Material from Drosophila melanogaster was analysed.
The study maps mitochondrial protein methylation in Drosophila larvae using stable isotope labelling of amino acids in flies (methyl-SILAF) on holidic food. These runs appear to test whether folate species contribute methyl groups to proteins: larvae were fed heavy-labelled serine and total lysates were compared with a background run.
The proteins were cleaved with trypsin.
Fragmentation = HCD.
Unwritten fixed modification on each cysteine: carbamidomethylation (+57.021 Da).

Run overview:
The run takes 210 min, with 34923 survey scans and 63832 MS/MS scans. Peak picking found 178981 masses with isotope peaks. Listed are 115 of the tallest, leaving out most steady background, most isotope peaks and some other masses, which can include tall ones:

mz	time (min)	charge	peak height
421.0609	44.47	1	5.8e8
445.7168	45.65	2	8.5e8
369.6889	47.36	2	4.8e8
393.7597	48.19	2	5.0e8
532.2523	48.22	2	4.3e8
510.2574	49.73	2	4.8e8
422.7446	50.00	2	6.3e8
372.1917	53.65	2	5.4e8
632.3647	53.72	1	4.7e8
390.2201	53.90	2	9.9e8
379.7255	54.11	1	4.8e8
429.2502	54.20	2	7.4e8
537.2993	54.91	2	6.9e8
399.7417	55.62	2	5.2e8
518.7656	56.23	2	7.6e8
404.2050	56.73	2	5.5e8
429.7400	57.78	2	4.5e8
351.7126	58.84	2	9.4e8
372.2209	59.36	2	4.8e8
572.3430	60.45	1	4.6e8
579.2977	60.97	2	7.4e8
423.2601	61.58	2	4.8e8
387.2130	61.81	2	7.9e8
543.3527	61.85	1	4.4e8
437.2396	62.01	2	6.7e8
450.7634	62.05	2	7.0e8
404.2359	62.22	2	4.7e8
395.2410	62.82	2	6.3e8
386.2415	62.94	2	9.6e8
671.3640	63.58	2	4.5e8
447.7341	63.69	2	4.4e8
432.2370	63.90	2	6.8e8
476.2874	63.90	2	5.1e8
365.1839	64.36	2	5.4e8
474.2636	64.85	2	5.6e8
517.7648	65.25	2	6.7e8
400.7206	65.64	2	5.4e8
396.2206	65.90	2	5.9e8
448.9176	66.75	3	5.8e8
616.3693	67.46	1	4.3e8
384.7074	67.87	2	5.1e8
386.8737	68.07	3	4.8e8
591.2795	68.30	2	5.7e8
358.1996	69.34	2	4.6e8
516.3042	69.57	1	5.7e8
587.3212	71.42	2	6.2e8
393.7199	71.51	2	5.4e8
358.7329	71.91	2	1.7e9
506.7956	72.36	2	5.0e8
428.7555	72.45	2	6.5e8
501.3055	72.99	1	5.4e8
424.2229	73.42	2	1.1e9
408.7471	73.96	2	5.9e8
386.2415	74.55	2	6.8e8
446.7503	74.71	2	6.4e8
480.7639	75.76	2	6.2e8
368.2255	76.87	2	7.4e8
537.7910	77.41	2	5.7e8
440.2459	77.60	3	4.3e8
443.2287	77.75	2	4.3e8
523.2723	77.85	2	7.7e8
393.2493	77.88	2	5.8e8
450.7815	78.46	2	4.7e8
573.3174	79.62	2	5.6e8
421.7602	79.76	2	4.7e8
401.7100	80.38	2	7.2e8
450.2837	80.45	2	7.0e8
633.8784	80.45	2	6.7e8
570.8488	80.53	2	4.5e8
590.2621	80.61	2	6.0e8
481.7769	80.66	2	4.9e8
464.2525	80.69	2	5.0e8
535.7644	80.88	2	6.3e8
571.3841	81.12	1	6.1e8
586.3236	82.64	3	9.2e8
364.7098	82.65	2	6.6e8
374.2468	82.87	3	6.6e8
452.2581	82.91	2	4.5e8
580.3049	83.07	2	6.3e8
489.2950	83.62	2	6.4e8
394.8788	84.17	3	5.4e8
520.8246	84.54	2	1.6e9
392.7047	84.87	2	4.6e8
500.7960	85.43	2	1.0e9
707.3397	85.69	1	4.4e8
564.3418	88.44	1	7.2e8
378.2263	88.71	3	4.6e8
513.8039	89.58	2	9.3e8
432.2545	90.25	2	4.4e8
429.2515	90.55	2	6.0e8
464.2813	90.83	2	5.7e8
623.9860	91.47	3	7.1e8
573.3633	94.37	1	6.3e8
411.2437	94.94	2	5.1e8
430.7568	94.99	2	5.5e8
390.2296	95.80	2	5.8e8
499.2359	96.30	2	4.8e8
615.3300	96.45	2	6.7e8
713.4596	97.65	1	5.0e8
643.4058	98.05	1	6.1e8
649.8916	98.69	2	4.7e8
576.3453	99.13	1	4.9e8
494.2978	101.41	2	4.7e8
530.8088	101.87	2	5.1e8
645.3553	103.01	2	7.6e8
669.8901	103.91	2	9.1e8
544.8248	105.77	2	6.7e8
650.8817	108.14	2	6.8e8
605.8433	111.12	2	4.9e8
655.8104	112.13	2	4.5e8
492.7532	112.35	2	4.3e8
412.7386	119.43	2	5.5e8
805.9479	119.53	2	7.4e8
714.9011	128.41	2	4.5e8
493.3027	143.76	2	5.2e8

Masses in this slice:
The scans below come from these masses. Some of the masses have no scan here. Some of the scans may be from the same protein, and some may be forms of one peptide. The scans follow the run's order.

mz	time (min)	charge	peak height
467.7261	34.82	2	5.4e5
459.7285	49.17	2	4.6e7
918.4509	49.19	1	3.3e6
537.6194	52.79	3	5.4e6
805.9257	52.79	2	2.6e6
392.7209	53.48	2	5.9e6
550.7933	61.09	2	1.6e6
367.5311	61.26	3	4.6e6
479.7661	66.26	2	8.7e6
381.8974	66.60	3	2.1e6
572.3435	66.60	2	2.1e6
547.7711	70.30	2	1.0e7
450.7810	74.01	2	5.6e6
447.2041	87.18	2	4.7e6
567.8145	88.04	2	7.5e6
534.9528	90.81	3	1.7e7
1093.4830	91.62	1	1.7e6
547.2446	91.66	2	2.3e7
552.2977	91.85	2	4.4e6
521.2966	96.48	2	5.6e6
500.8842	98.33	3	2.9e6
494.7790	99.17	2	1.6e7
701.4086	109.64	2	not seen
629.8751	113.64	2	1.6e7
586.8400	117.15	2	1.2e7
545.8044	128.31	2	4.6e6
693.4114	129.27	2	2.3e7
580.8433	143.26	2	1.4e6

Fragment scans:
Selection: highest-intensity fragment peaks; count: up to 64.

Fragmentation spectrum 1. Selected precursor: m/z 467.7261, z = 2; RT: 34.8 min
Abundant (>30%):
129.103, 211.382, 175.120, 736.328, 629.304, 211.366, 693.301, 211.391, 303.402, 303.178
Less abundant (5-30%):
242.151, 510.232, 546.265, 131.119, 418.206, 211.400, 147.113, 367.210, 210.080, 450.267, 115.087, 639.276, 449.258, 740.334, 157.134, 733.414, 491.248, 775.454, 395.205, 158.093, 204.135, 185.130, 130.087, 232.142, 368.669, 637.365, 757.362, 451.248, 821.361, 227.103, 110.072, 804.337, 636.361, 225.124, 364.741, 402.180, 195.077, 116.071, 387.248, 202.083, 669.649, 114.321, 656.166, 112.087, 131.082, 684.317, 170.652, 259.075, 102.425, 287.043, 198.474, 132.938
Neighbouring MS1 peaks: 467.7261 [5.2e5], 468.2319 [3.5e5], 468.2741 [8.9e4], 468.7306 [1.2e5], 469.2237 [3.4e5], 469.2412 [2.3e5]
Matched peaks: y1 = 175.120 | y2 = 232.142 | y3 = 303.178 | y4 = 418.206 | y5 = 546.265 | y6 = 693.301 | y7 = 821.361 | b2 = 242.151 | y1-NH3 = 158.093 | y6-CH4SO = 629.304 | y7-CH4SO = 757.362 | y7-NH3 = 804.337 | y7-H2O^2 = 402.180 | b2-NH3 = 225.124 | imm(R-NH3) = 112.087
Candidates:
* IQM[Oxidation]QDAGR (99%)
Protein: Mitochondrial glutamate carrier 2 (GC1, Q9VGF7)

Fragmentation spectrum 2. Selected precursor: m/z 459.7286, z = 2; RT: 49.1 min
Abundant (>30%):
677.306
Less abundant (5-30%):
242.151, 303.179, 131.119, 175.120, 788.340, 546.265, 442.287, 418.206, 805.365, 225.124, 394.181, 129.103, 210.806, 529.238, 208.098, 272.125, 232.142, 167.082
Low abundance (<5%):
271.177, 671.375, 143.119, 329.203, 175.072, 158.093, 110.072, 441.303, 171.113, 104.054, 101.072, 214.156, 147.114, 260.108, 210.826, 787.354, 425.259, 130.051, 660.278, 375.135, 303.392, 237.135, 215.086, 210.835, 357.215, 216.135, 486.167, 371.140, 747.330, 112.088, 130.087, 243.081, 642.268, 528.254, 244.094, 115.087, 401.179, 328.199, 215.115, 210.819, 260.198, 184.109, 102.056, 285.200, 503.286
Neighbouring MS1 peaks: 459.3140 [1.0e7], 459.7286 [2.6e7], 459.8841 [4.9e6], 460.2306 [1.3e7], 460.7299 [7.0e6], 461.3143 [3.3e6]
Against scan 1, the neutral mass is about 16.00 Da lighter. The peaks in common include that scan's b2, y1, y2, y3, y4 and y5. Shifted by that mass: scan 1's y6 to 677.306, y7 to 805.365.
Matched peaks: y1 = 175.120 | y2 = 232.142 | y3 = 303.179 | y4 = 418.206 | y5 = 546.265 | y6 = 677.306 | y7 = 805.365 | b2 = 242.151 | y1-NH3 = 158.093 | y2-NH3 = 215.115 | y4-NH3 = 401.179 | y5-H2O = 528.254 | y5-NH3 = 529.238 | y6-NH3 = 660.278 | y7-H2O = 787.354 | y7-NH3 = 788.340 | y7-H2O^2 = 394.181 | b2-NH3 = 225.124 | a2 = 214.156 | int(QD) = 244.094 | int(QM) = 260.108 | int(MQD) = 375.135 | imm(Q) = 101.072 | imm(M) = 104.054 | imm(R-NH3) = 112.088
Candidates:
* IQMQDAGR (99%)
Protein: Mitochondrial glutamate carrier 2 (GC1, Q9VGF7)

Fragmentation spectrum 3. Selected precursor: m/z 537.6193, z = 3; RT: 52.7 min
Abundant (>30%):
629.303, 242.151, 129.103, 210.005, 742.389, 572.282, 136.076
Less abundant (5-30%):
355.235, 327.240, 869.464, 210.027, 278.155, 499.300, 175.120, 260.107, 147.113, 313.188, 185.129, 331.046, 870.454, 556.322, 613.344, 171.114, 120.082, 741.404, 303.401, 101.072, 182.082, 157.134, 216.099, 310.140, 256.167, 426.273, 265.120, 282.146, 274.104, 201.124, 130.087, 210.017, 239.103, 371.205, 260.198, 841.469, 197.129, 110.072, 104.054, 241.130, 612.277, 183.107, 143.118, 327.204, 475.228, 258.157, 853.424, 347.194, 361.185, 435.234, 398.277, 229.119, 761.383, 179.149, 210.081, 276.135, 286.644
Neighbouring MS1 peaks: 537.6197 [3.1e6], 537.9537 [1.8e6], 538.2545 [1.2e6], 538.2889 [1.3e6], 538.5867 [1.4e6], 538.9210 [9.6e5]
Matched peaks: y1 = 175.120 | y3 = 361.185 | y4 = 475.228 | y5 = 572.282 | y5^2 = 286.644 | y6 = 629.303 | y7 = 742.389 | y8 = 870.454 | b2 = 258.157 | b4 = 499.300 | b5 = 613.344 | b6 = 741.404 | b6^2 = 371.205 | b7 = 869.464 | b7^2 = 435.234 | y6-NH3 = 612.277 | y8-NH3 = 853.424 | b2-NH3 = 241.130 | a7 = 841.469 | imm(Q) = 101.072
Candidates:
* TRLQNQQIGPNGER (99%)
Protein: Mitochondrial glutamate carrier 2 (GC1, Q9VGF7)

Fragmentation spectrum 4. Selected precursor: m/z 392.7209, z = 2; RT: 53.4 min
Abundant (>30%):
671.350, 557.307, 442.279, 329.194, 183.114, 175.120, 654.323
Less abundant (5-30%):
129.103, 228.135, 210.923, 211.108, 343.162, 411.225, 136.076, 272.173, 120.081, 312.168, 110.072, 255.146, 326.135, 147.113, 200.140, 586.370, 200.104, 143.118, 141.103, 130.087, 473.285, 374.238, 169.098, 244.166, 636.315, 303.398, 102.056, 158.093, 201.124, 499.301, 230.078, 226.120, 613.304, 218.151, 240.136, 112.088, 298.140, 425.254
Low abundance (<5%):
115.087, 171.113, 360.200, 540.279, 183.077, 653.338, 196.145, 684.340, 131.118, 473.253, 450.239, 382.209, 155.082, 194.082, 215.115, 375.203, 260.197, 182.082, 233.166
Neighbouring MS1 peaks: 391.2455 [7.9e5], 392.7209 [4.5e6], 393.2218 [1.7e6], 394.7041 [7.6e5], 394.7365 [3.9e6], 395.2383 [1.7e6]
Matched peaks: y1 = 175.120 | y2 = 272.173 | y3 = 329.194 | y4 = 442.279 | y5 = 557.307 | y6 = 671.350 | b2 = 228.135 | b3 = 343.162 | y1-NH3 = 158.093 | y2-NH3 = 255.146 | y3-NH3 = 312.168 | y4-NH3 = 425.254 | y5-NH3 = 540.279 | y6-H2O = 653.338 | y6-NH3 = 654.323 | b2-NH3 = 211.108 | b3-NH3 = 326.135 | a2 = 200.140 | int(LG-CO) = 143.118 | int(GP) = 155.082 | int(LG) = 171.113 | int(ND) = 230.078 | imm(R-NH3) = 112.088
Candidates:
* LNDLGPR (99%)
Protein: Mitochondrial glutamate carrier 2 (GC1, Q9VGF7)

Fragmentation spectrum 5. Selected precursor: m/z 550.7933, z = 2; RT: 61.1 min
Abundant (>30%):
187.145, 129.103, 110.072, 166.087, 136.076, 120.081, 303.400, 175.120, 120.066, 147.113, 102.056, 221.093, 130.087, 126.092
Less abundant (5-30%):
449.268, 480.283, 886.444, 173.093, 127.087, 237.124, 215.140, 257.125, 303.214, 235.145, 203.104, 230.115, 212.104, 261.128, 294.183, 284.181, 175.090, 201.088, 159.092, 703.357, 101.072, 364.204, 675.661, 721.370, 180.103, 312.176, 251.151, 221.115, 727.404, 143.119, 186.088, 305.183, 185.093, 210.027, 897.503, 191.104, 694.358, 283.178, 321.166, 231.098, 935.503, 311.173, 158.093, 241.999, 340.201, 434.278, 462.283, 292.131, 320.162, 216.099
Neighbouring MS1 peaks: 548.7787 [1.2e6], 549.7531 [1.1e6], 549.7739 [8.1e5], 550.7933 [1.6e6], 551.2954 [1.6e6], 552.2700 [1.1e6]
Matched peaks: y1 = 166.087 | y2 = 237.124 | y8 = 886.444 | b2 = 215.140 | b9 = 935.503 | y3-H2O = 320.162 | b4-H2O = 462.283 | a2 = 187.145 | imm(E) = 102.056 | imm(H) = 110.072 | imm(F) = 120.081
Candidates:
* TLKHEGPTAF (55%)
Protein: Mitochondrial glutamate carrier 2 (GC1, Q9VGF7), if the peptide is right

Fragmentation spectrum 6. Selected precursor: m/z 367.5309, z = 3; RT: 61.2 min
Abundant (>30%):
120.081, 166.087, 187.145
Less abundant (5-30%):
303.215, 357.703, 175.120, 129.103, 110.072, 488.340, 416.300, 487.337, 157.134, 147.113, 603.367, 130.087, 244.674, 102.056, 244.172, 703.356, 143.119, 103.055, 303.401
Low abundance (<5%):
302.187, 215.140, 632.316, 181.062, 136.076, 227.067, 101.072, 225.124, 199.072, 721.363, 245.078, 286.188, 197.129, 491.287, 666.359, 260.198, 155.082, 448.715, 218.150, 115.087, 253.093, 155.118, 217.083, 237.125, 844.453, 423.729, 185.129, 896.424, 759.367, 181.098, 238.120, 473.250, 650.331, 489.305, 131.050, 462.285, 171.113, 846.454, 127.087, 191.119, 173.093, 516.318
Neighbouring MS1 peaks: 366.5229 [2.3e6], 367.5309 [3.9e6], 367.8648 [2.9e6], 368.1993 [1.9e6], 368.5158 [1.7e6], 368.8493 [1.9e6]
Matched peaks: y1 = 166.087 | y2 = 237.125 | b2 = 215.140 | b6 = 666.359 | b2-H2O = 197.129 | b4-H2O = 462.285 | b8-H2O = 846.454 | b8-H2O^2 = 423.729 | a2 = 187.145 | int(GP-CO) = 127.087 | int(GP) = 155.082 | int(TA) = 173.093 | imm(E) = 102.056 | imm(H) = 110.072 | imm(F) = 120.081
Candidates:
* TLKHEGPTAF (45%)
Protein: Mitochondrial glutamate carrier 2 (GC1, Q9VGF7), if the peptide is right

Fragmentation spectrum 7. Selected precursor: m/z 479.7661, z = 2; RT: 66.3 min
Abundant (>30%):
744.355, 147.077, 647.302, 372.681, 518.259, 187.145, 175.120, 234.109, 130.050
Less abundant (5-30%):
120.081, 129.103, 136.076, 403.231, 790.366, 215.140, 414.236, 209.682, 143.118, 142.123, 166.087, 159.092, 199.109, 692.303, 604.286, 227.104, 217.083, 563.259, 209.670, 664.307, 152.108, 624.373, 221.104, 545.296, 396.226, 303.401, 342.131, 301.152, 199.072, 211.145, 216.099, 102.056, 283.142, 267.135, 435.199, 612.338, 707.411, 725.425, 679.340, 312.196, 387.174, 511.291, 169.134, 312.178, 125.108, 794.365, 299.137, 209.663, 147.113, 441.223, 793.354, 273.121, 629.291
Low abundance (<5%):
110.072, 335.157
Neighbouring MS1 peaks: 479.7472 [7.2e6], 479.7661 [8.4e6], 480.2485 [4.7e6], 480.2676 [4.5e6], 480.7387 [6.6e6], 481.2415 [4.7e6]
Matched peaks: y1 = 147.077 | y2 = 234.109 | y3 = 335.157 | y5 = 545.296 | b3 = 301.152 | b4 = 414.236 | b5 = 511.291 | b6 = 624.373 | b7 = 725.425 | y1-NH3 = 130.050 | y2-H2O = 216.099 | y2-NH3 = 217.083 | b3-H2O = 283.142 | b4-H2O = 396.226 | b4-NH3^2 = 199.109 | b7-H2O = 707.411
Candidates:
* DGKLPLTSQ (99%)
Protein: Mitochondrial glutamate carrier 2 (GC1, Q9VGF7)

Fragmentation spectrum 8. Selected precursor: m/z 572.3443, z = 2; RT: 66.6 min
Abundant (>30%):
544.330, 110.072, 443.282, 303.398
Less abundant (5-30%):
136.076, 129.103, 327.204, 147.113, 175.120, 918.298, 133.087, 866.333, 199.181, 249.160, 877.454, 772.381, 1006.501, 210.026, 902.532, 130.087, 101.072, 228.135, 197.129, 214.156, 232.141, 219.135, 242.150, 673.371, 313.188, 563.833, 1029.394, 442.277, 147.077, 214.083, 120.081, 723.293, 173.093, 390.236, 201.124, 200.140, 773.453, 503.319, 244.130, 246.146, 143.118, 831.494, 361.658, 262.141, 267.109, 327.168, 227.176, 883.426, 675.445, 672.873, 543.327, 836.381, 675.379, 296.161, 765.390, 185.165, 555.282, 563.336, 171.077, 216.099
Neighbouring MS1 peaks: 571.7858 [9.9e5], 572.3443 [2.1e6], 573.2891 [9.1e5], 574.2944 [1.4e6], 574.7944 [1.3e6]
Matched peaks: y1 = 147.113 | y2 = 262.141 | y3 = 390.236 | y4 = 503.319 | y7 = 831.494 | y8 = 902.532 | b2 = 242.150 | b3 = 313.188 | y1-H2O = 129.103 | y1-NH3 = 130.087 | y2-H2O = 244.130 | b3-NH3 = 296.161 | a1 = 101.072 | a2 = 214.156 | precursor-H2O^2 = 563.336 | precursor-NH3^2 = 563.833
Candidates:
* QLASQLIKDK (99%)
Protein: Mitochondrial glutamate carrier 2 (GC1, Q9VGF7)

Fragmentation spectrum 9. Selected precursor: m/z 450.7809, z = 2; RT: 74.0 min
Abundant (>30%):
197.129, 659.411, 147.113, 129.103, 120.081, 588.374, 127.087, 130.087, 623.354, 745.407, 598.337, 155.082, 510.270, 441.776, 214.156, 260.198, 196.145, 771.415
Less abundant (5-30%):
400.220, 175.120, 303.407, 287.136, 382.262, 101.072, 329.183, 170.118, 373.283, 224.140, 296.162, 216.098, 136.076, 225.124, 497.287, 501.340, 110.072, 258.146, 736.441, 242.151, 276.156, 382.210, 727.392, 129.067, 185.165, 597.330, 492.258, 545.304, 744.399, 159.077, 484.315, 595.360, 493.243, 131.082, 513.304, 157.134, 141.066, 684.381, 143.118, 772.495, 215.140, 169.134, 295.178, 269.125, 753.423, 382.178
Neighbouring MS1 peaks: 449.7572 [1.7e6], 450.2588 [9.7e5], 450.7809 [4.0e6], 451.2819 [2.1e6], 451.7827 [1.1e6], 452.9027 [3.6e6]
Compared with scan 8, the neutral mass is about 243.13 Da lighter. The peaks in common include scan 8's b2 and y1. Moved by the same mass: scan 8's y4 to 260.198 (y2 here), y7 to 588.374 (y5 here), y8 to 659.411 (y6 here).
Matched peaks: y1 = 147.113 | y2 = 260.198 | y3 = 373.283 | y4 = 501.340 | y5 = 588.374 | y6 = 659.411 | y7 = 772.495 | b2 = 242.151 | b4 = 400.220 | y1-H2O = 129.103 | y1-NH3 = 130.087 | y4-NH3 = 484.315 | b2-H2O = 224.140 | b2-NH3 = 225.124 | b3-H2O = 295.178 | b3-NH3 = 296.162 | b4-H2O = 382.210 | b5-H2O = 510.270 | b6-H2O = 623.354 | b7-H2O = 736.441 | a1 = 101.072 | a2 = 214.156 | precursor-H2O^2 = 441.776 | int(AS-CO) = 131.082 | int(AS-H2O) = 141.066 | int(AS) = 159.077 | int(SQ) = 216.098 | int(ASQ-H2O) = 269.125 | int(ASQ) = 287.136 | int(SQL) = 329.183
Candidates:
* QLASQLIK (99%)
Protein: Mitochondrial glutamate carrier 2 (GC1, Q9VGF7)

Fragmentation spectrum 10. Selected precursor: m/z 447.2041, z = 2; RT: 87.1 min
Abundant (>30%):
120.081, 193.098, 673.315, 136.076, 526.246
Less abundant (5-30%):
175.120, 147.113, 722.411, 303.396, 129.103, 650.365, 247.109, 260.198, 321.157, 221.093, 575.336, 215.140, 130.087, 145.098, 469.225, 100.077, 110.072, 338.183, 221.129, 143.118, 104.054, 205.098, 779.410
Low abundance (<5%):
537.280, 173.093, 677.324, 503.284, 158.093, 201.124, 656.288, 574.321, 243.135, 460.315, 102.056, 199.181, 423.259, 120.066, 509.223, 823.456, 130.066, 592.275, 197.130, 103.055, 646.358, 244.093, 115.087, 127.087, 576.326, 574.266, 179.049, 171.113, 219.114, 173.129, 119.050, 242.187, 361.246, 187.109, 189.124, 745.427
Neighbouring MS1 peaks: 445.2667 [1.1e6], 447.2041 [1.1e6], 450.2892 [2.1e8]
Matched peaks: y1 = 175.120 | y2 = 338.183 | y3 = 469.225 | y4 = 526.246 | y5 = 673.315 | b2 = 221.093 | y1-NH3 = 158.093 | y2-NH3 = 321.157 | y4-NH3 = 509.223 | y5-NH3 = 656.288 | a2 = 193.098 | int(FG) = 205.098 | imm(M) = 104.054 | imm(F) = 120.081 | imm(Y) = 136.076
Candidates:
* GYFGMYR (99%)
Protein: Mitochondrial glutamate carrier 2 (GC1, Q9VGF7)

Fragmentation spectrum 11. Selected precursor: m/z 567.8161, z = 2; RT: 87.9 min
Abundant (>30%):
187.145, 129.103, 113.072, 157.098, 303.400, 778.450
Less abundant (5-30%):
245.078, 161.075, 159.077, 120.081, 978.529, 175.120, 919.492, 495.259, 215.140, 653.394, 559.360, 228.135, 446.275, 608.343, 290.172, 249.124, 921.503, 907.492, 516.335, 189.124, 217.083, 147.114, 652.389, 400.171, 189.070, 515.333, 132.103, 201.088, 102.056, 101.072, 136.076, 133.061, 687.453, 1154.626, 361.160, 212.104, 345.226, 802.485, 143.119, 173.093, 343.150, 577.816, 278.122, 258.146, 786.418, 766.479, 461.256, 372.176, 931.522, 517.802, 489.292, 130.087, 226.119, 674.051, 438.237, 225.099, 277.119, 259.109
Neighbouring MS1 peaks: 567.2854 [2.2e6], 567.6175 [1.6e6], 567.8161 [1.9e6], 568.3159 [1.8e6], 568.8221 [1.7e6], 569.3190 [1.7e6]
Matched peaks: y1 = 147.114 | y3 = 438.237 | y4 = 495.259 | y5 = 608.343 | y7 = 778.450 | y8 = 907.492 | y9 = 978.529 | b2 = 157.098 | b3 = 228.135 | y1-NH3 = 130.087 | y2-NH3 = 258.146 | a2 = 129.103 | imm(Q) = 101.072 | imm(E) = 102.056 | imm(Y) = 136.076
Candidates:
* GVAEGLLGYQK (99%)
Protein: Mitochondrial glutamate carrier 2 (GC1, Q9VGF7)

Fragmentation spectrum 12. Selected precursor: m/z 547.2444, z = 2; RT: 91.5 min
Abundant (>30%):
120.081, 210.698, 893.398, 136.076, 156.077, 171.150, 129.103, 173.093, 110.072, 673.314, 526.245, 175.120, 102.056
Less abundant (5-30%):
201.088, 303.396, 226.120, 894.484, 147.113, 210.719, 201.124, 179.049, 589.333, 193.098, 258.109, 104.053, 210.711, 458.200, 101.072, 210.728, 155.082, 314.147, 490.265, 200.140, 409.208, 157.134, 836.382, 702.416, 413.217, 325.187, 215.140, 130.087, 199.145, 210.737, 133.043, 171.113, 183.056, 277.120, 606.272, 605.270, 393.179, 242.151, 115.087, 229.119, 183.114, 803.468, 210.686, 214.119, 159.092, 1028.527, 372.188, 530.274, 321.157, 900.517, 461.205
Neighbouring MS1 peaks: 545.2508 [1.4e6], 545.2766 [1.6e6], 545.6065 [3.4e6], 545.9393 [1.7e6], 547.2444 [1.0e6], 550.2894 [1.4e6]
Relative to scan 10, this peptide measures about 200.08 Da heavier. Recurring here: that scan's y1, y4 and y5.
Matched peaks: y1 = 175.120 | y4 = 526.245 | y5 = 673.314 | y6 = 836.382 | y7 = 893.398 | b2 = 201.088 | b3 = 258.109 | y2-NH3 = 321.157 | a2 = 173.093 | imm(E) = 102.056 | imm(M) = 104.053 | imm(F) = 120.081 | imm(Y) = 136.076
Candidates:
* AEGYFGMYR (99%)
Protein: Mitochondrial glutamate carrier 2 (GC1, Q9VGF7)

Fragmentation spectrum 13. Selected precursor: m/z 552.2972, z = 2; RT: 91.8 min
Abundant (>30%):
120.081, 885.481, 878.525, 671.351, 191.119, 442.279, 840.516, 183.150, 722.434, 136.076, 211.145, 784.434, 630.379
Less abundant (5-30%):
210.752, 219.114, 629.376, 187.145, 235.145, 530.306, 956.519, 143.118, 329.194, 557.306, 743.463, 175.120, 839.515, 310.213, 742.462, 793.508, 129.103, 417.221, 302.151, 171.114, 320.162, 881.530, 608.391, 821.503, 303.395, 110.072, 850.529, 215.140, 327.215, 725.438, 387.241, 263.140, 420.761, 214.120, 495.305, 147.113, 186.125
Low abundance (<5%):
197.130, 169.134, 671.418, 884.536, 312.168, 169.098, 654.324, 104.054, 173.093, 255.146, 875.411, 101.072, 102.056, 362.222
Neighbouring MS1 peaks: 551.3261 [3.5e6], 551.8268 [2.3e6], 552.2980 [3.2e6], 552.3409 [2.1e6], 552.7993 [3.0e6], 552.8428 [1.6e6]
Against scan 4, this peptide measures about 319.15 Da heavier. Recurring here: scan 4's y1, y3, y4, y5 and y6.
Matched peaks: y1 = 175.120 | y3 = 329.194 | y4 = 442.279 | y5 = 557.306 | y6 = 671.351 | y7 = 784.434 | y8 = 885.481 | y9 = 956.519 | b2 = 219.114 | b3 = 320.162 | y2-NH3 = 255.146 | y3-NH3 = 312.168 | y6-NH3 = 654.324 | b3-H2O = 302.151 | a2 = 191.119 | int(LG-CO) = 143.118 | int(LG) = 171.114 | int(AT) = 173.093 | int(TL-CO) = 187.145 | int(TL-H2O) = 197.130 | int(TL) = 215.140 | imm(F) = 120.081
Candidates:
* FATLNDLGPR (99%)
Protein: Mitochondrial glutamate carrier 2 (GC1, Q9VGF7)

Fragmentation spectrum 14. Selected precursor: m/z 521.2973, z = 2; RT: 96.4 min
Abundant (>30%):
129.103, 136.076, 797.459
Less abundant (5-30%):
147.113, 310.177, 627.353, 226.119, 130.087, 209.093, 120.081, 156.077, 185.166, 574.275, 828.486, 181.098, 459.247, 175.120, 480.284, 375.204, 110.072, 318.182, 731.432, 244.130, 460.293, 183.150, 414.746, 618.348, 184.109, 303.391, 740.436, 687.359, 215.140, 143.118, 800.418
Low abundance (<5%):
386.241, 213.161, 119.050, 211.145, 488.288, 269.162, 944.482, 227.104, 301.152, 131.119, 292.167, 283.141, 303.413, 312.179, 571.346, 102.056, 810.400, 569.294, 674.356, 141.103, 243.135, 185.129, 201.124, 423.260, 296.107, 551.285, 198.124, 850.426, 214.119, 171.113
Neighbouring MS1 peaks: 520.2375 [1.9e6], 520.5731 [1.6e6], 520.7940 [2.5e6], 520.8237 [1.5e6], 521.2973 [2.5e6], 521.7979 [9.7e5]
Matched peaks: y1 = 147.113 | y2 = 310.177 | y3 = 423.260 | y4 = 480.284 | y5 = 627.353 | y6 = 740.436 | y7 = 797.459 | b2 = 244.130 | b3 = 301.152 | y1-H2O = 129.103 | y1-NH3 = 130.087 | y2-H2O = 292.167 | b2-H2O = 226.119 | b2-NH3 = 227.104 | b3-H2O = 283.141 | int(GI-CO) = 143.118 | int(GI) = 171.113 | int(GIF) = 318.182 | int(GIFG) = 375.204 | imm(F) = 120.081 | imm(Y) = 136.076
Candidates:
* DKGIFGLYK at M+1 (99%)
Protein: Mitochondrial glutamate carrier 2 (GC1, Q9VGF7)

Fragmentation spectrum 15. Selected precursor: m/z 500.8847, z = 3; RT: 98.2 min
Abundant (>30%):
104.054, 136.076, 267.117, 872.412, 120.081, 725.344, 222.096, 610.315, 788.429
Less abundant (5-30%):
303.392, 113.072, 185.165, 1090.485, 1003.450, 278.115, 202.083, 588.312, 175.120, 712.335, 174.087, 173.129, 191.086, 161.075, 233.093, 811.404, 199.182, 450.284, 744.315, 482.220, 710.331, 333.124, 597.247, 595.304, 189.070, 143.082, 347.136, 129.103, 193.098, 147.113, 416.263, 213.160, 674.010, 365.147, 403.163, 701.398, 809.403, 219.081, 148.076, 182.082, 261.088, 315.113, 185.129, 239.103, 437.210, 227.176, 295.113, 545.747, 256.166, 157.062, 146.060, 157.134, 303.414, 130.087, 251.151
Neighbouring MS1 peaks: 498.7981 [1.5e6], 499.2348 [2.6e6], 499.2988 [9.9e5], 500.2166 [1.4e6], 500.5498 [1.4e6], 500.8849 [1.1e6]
Matched peaks: y1 = 147.113 | y3 = 450.284 | y4 = 610.315 | y5 = 725.344 | y6 = 872.412 | y7 = 1003.450 | y8 = 1090.485 | y8^2 = 545.747 | b2 = 295.113 | y1-H2O = 129.103 | y1-NH3 = 130.087 | a2 = 267.117 | int(NS-CO) = 174.087 | int(SM-CO) = 191.086 | int(NS) = 202.083 | int(SM) = 219.081 | int(YN) = 278.115 | int(NSM-H2O) = 315.113 | int(NSM) = 333.124 | int(YNS-H2O) = 347.136 | int(YNS) = 365.147 | imm(M) = 104.054 | imm(F) = 120.081 | imm(Y) = 136.076
Candidates:
* MYNSMFDCFRK at M+2 (99%)
Protein: Mitochondrial glutamate carrier 2 (GC1, Q9VGF7)

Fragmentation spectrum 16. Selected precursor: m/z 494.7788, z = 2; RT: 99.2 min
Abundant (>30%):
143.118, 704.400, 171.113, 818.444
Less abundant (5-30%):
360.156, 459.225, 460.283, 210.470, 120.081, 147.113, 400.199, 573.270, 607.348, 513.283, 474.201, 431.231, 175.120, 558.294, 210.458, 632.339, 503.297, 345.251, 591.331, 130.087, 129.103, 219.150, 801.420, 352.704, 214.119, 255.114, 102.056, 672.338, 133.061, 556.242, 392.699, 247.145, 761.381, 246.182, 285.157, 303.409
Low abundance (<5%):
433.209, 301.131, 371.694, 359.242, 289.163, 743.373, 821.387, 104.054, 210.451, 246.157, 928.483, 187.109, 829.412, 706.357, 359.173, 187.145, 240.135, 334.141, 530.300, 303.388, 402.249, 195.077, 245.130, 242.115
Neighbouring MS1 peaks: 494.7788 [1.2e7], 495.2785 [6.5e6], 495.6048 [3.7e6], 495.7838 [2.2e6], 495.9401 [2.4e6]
Matched peaks: y1 = 147.113 | y2 = 246.182 | y3 = 345.251 | y4 = 460.283 | y5 = 607.348 | y6 = 704.400 | y6^2 = 352.704 | y7 = 818.444 | b2 = 171.113 | b3 = 285.157 | b7 = 743.373 | y1-H2O = 129.103 | y1-NH3 = 130.087 | y7-NH3 = 801.420 | a2 = 143.118 | int(VN) = 214.119 | int(PF) = 245.130 | int(NPF) = 359.173 | int(PFD) = 360.156 | int(PFDV) = 459.225 | int(NPFD) = 474.201 | int(PFDVV) = 558.294 | imm(F) = 120.081
Candidates:
* AVNPFDVVK (99%)
Protein: Mitochondrial glutamate carrier 2 (GC1, Q9VGF7)

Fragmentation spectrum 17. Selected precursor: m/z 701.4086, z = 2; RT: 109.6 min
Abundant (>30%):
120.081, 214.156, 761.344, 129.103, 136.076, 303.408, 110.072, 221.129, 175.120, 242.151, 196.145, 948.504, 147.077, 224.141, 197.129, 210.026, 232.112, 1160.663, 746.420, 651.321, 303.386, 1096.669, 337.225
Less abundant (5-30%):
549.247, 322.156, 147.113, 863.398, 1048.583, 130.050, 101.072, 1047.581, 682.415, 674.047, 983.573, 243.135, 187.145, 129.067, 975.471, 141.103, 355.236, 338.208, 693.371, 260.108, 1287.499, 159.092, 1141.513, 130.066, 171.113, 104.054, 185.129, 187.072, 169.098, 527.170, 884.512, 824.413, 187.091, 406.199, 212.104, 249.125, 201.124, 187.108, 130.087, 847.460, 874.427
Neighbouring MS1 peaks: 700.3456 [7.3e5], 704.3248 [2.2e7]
Matched peaks: y1 = 147.113 | y6 = 746.420 | y7 = 847.460 | y8 = 948.504 | y9 = 1047.581 | y10 = 1160.663 | b2 = 242.151 | b3 = 355.236 | y1-H2O = 129.103 | y1-NH3 = 130.087 | y6-CH4SO = 682.415 | y8-CH4SO = 884.512 | y10-CH4SO = 1096.669 | b2-H2O = 224.141 | b3-H2O = 337.225 | b3-NH3 = 338.208 | a1 = 101.072 | a2 = 214.156 | imm(M) = 104.054 | y9 13C = 1048.583
Candidates:
* QIIVTTPM[Oxidation]ELLK (99%)
Protein: Mitochondrial glutamate carrier 2 (GC1, Q9VGF7)

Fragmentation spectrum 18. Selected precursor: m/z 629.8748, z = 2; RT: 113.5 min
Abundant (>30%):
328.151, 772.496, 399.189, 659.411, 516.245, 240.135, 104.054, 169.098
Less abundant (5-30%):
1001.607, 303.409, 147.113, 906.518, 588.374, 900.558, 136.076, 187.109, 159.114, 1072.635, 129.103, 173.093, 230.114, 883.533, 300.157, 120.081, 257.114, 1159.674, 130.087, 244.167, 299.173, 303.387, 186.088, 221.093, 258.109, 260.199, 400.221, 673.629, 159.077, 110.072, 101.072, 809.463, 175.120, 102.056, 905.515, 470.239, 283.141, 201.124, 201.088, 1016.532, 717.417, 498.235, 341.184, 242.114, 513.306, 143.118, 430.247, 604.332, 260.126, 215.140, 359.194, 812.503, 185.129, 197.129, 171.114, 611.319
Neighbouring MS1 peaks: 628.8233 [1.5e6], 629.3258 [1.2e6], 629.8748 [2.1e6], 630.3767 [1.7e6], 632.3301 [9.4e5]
Compared with scan 9, this peptide measures about 358.19 Da heavier. Shared peaks include scan 9's y1, y2, y5, y6 and y7.
Matched peaks: y1 = 147.113 | y2 = 260.199 | y5 = 588.374 | y6 = 659.411 | y7 = 772.496 | y8 = 900.558 | y9 = 1001.607 | y10 = 1072.635 | y11 = 1159.674 | b2 = 187.109 | b4 = 359.194 | y1-H2O = 129.103 | y1-NH3 = 130.087 | y8-NH3 = 883.533 | b2-H2O = 169.098 | b3-H2O = 240.135 | b4-H2O = 341.184 | a2 = 159.114 | int(SAT-H2O) = 242.114 | int(SAT) = 260.126 | int(QLAS) = 400.221 | imm(Q) = 101.072
Candidates:
* VSATQLASQLIK (99%)
Protein: Mitochondrial glutamate carrier 2 (GC1, Q9VGF7)

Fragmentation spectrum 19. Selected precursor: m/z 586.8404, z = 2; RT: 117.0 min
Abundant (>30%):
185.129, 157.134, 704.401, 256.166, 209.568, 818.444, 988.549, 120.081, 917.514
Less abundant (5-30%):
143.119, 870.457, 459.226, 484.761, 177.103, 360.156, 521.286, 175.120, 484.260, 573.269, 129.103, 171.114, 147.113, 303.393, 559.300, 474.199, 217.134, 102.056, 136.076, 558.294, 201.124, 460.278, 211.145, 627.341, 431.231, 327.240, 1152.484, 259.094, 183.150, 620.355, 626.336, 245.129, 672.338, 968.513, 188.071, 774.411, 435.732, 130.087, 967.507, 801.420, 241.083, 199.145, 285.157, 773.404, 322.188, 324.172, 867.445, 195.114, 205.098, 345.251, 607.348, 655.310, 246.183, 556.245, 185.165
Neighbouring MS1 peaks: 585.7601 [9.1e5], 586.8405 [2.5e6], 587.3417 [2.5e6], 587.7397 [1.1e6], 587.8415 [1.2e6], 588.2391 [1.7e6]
Against scan 16, the neutral mass is about 184.12 Da heavier. The peaks in common include that scan's y1, y2, y3, y4, y5, y6 and y7.
Matched peaks: y1 = 147.113 | y2 = 246.183 | y3 = 345.251 | y4 = 460.278 | y5 = 607.348 | y6 = 704.401 | y7 = 818.444 | y8 = 917.514 | y9 = 988.549 | b2 = 185.129 | b3 = 256.166 | y1-H2O = 129.103 | y1-NH3 = 130.087 | y3-H2O = 327.240 | y7-NH3 = 801.420 | a2 = 157.134 | int(AV-CO) = 143.119 | int(AV) = 171.114 | int(VV) = 199.145 | int(PF-CO) = 217.134 | int(PF) = 245.129 | int(AVN) = 285.157 | int(PFD) = 360.156 | int(PFDV) = 459.226 | int(NPFD) = 474.199 | int(PFDVV) = 558.294 | imm(F) = 120.081
Candidates:
* ALAVNPFDVVK (99%)
Protein: Mitochondrial glutamate carrier 2 (GC1, Q9VGF7)

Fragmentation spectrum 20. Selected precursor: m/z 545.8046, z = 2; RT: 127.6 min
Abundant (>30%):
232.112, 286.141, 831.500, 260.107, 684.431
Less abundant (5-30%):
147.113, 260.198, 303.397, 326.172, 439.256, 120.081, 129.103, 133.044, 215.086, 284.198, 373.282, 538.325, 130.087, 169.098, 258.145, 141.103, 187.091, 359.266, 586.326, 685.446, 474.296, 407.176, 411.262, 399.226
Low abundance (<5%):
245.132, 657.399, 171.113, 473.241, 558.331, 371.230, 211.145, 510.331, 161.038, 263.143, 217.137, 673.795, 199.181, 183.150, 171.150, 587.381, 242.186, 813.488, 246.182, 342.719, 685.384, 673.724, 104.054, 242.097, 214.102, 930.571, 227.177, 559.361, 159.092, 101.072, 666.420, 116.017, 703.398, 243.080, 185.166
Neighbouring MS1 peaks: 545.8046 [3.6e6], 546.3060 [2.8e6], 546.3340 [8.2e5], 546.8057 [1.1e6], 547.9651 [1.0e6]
Matched peaks: y1 = 147.113 | y2 = 246.182 | y3 = 359.266 | y4 = 474.296 | y5 = 587.381 | y6 = 684.431 | y6^2 = 342.719 | y7 = 831.500 | y8 = 930.571 | b2 = 260.107 | b3 = 407.176 | y1-H2O = 129.103 | y1-NH3 = 130.087 | y6-H2O = 666.420 | y7-H2O = 813.488 | b2-H2O = 242.097 | a1 = 133.044 | a2 = 232.112 | int(PL-CO) = 183.150 | int(PL) = 211.145 | int(FP) = 245.132 | int(PLD) = 326.172 | int(PLDL) = 439.256 | int(FPLD) = 473.241 | int(PLDLV) = 538.325 | imm(F) = 120.081
Candidates:
* CVFPLDLVK (99%)
Protein: Mitochondrial glutamate carrier 2 (GC1, Q9VGF7)

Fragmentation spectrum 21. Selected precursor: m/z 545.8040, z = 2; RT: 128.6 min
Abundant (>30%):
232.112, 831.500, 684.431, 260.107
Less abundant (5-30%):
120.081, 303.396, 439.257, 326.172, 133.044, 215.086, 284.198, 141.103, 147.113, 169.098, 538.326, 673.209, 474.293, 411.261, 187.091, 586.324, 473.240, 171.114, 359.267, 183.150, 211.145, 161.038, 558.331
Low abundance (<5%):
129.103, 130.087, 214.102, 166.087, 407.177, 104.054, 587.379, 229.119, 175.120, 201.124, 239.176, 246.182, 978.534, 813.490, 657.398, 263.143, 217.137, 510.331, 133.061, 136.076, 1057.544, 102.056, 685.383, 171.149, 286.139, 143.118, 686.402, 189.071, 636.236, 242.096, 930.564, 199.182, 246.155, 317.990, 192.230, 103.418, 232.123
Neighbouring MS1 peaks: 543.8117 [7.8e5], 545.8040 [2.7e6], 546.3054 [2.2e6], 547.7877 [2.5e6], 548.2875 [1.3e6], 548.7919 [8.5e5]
The same precursor as scan 20. The peaks in common include scan 20's y1, y2, y3, y4, y5, y6, y7 and y8.
Matched peaks: y1 = 147.113 | y2 = 246.182 | y3 = 359.267 | y4 = 474.293 | y5 = 587.379 | y6 = 684.431 | y7 = 831.500 | y8 = 930.564 | b2 = 260.107 | b3 = 407.177 | y1-H2O = 129.103 | y1-NH3 = 130.087 | y7-H2O = 813.490 | b2-H2O = 242.096 | a1 = 133.044 | a2 = 232.112 | int(PL-CO) = 183.150 | int(LD-CO) = 201.124 | int(PL) = 211.145 | int(LD) = 229.119 | int(PLD) = 326.172 | int(PLDL) = 439.257 | int(FPLD) = 473.240 | int(PLDLV) = 538.326 | imm(F) = 120.081
Candidates:
* CVFPLDLVK (99%)
Protein: Mitochondrial glutamate carrier 2 (GC1, Q9VGF7)

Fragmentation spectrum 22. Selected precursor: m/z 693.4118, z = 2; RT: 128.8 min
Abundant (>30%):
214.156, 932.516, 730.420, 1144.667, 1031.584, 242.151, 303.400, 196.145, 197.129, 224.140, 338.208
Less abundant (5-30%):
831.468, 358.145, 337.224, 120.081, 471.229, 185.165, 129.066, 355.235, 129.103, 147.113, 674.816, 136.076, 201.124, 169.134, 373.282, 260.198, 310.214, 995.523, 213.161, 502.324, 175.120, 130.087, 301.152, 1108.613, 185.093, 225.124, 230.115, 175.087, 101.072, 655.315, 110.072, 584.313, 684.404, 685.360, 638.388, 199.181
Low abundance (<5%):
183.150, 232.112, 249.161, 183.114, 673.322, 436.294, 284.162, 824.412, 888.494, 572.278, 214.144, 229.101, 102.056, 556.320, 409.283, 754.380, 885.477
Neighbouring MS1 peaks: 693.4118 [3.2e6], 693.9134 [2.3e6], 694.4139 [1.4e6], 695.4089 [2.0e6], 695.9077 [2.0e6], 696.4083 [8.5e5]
Relative to scan 17, this peptide measures about 15.99 Da lighter. The peaks in common include scan 17's b2, b3 and y1. Moved by the same mass: that scan's y6 to 730.420, y7 to 831.468, y8 to 932.516, y9 to 1031.584, y10 to 1144.667.
Matched peaks: y1 = 147.113 | y2 = 260.198 | y3 = 373.282 | y4 = 502.324 | y6 = 730.420 | y7 = 831.468 | y8 = 932.516 | y9 = 1031.584 | y10 = 1144.667 | b2 = 242.151 | b3 = 355.235 | y1-H2O = 129.103 | y1-NH3 = 130.087 | b2-H2O = 224.140 | b2-NH3 = 225.124 | b3-H2O = 337.224 | b3-NH3 = 338.208 | b4-H2O = 436.294 | b6-H2O = 638.388 | b9-H2O = 995.523 | b10-H2O = 1108.613 | a1 = 101.072 | a2 = 214.156 | precursor-H2O^2 = 684.404 | int(VT-H2O) = 183.114 | int(IV-CO) = 185.165 | int(VT) = 201.124 | int(IV) = 213.161 | int(PM) = 229.101 | int(PME) = 358.145 | int(PMEL) = 471.229 | int(PMELL) = 584.313 | imm(E) = 102.056
Candidates:
* QIIVTTPMELLK (99%)
Protein: Mitochondrial glutamate carrier 2 (GC1, Q9VGF7)

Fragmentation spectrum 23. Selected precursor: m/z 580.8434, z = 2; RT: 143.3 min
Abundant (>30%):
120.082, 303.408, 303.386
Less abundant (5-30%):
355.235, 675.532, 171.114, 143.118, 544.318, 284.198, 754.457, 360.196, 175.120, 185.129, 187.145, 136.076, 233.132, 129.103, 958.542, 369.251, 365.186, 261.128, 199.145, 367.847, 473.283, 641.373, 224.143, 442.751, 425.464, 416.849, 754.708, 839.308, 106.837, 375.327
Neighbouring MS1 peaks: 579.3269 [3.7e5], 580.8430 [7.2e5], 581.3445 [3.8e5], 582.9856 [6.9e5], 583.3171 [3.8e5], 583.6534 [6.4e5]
Matched peaks: b2 = 261.128 | b3 = 360.196 | b4 = 473.283 | b5 = 544.318 | b6 = 641.373 | b7 = 754.457 | b9 = 958.542 | y2-H2O = 185.129 | a2 = 233.132 | int(VIA) = 284.198 | imm(F) = 120.082
Candidates:
* M[Oxidation]IVIAPLFGIA (99%)
Protein: Mitochondrial glutamate carrier 2 (GC1, Q9VGF7)

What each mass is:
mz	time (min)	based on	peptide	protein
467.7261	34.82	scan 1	IQM[Oxidation]QDAGR	GC1
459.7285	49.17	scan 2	IQMQDAGR	GC1
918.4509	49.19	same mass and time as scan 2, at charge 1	IQMQDAGR	GC1
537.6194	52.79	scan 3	TRLQNQQIGPNGER	GC1
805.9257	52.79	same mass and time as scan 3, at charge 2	TRLQNQQIGPNGER	GC1
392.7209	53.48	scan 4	LNDLGPR	GC1
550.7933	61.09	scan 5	TLKHEGPTAF (uncertain)	GC1, if the peptide is right
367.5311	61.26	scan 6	TLKHEGPTAF (only a guess)	GC1, if the peptide is right
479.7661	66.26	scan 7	DGKLPLTSQ	GC1
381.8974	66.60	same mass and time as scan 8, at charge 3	QLASQLIKDK	GC1
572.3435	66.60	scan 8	QLASQLIKDK	GC1
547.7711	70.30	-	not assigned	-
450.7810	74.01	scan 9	QLASQLIK	GC1
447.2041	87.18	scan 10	GYFGMYR	GC1
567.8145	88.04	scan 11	GVAEGLLGYQK	GC1
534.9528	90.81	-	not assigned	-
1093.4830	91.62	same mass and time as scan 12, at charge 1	AEGYFGMYR	GC1
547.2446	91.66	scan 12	AEGYFGMYR	GC1
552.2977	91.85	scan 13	FATLNDLGPR	GC1
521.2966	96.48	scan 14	DKGIFGLYK at M+1	GC1
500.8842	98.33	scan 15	MYNSMFDCFRK at M+2	GC1
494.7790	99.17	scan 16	AVNPFDVVK	GC1
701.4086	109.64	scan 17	QIIVTTPM[Oxidation]ELLK	GC1
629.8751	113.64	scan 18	VSATQLASQLIK	GC1
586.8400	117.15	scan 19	ALAVNPFDVVK	GC1
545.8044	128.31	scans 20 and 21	CVFPLDLVK	GC1
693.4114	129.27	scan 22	QIIVTTPMELLK	GC1
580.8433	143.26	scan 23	M[Oxidation]IVIAPLFGIA	GC1

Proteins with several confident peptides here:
- Scans 1, 2, 3, 4, 7, 8, 9, 10, 11, 12, 13, 14, 15, 16, 17, 18, 19, 20, 21, 22 and 23: 18 peptides of Mitochondrial glutamate carrier 2 (GC1, Q9VGF7). These scans cover residues 38-71, 75-83, 114-122, 133-152, 167-187, 207-216, 241-251, 293-303 and 310-320 of its 321 residues. Scans 5 and 6 may belong here too.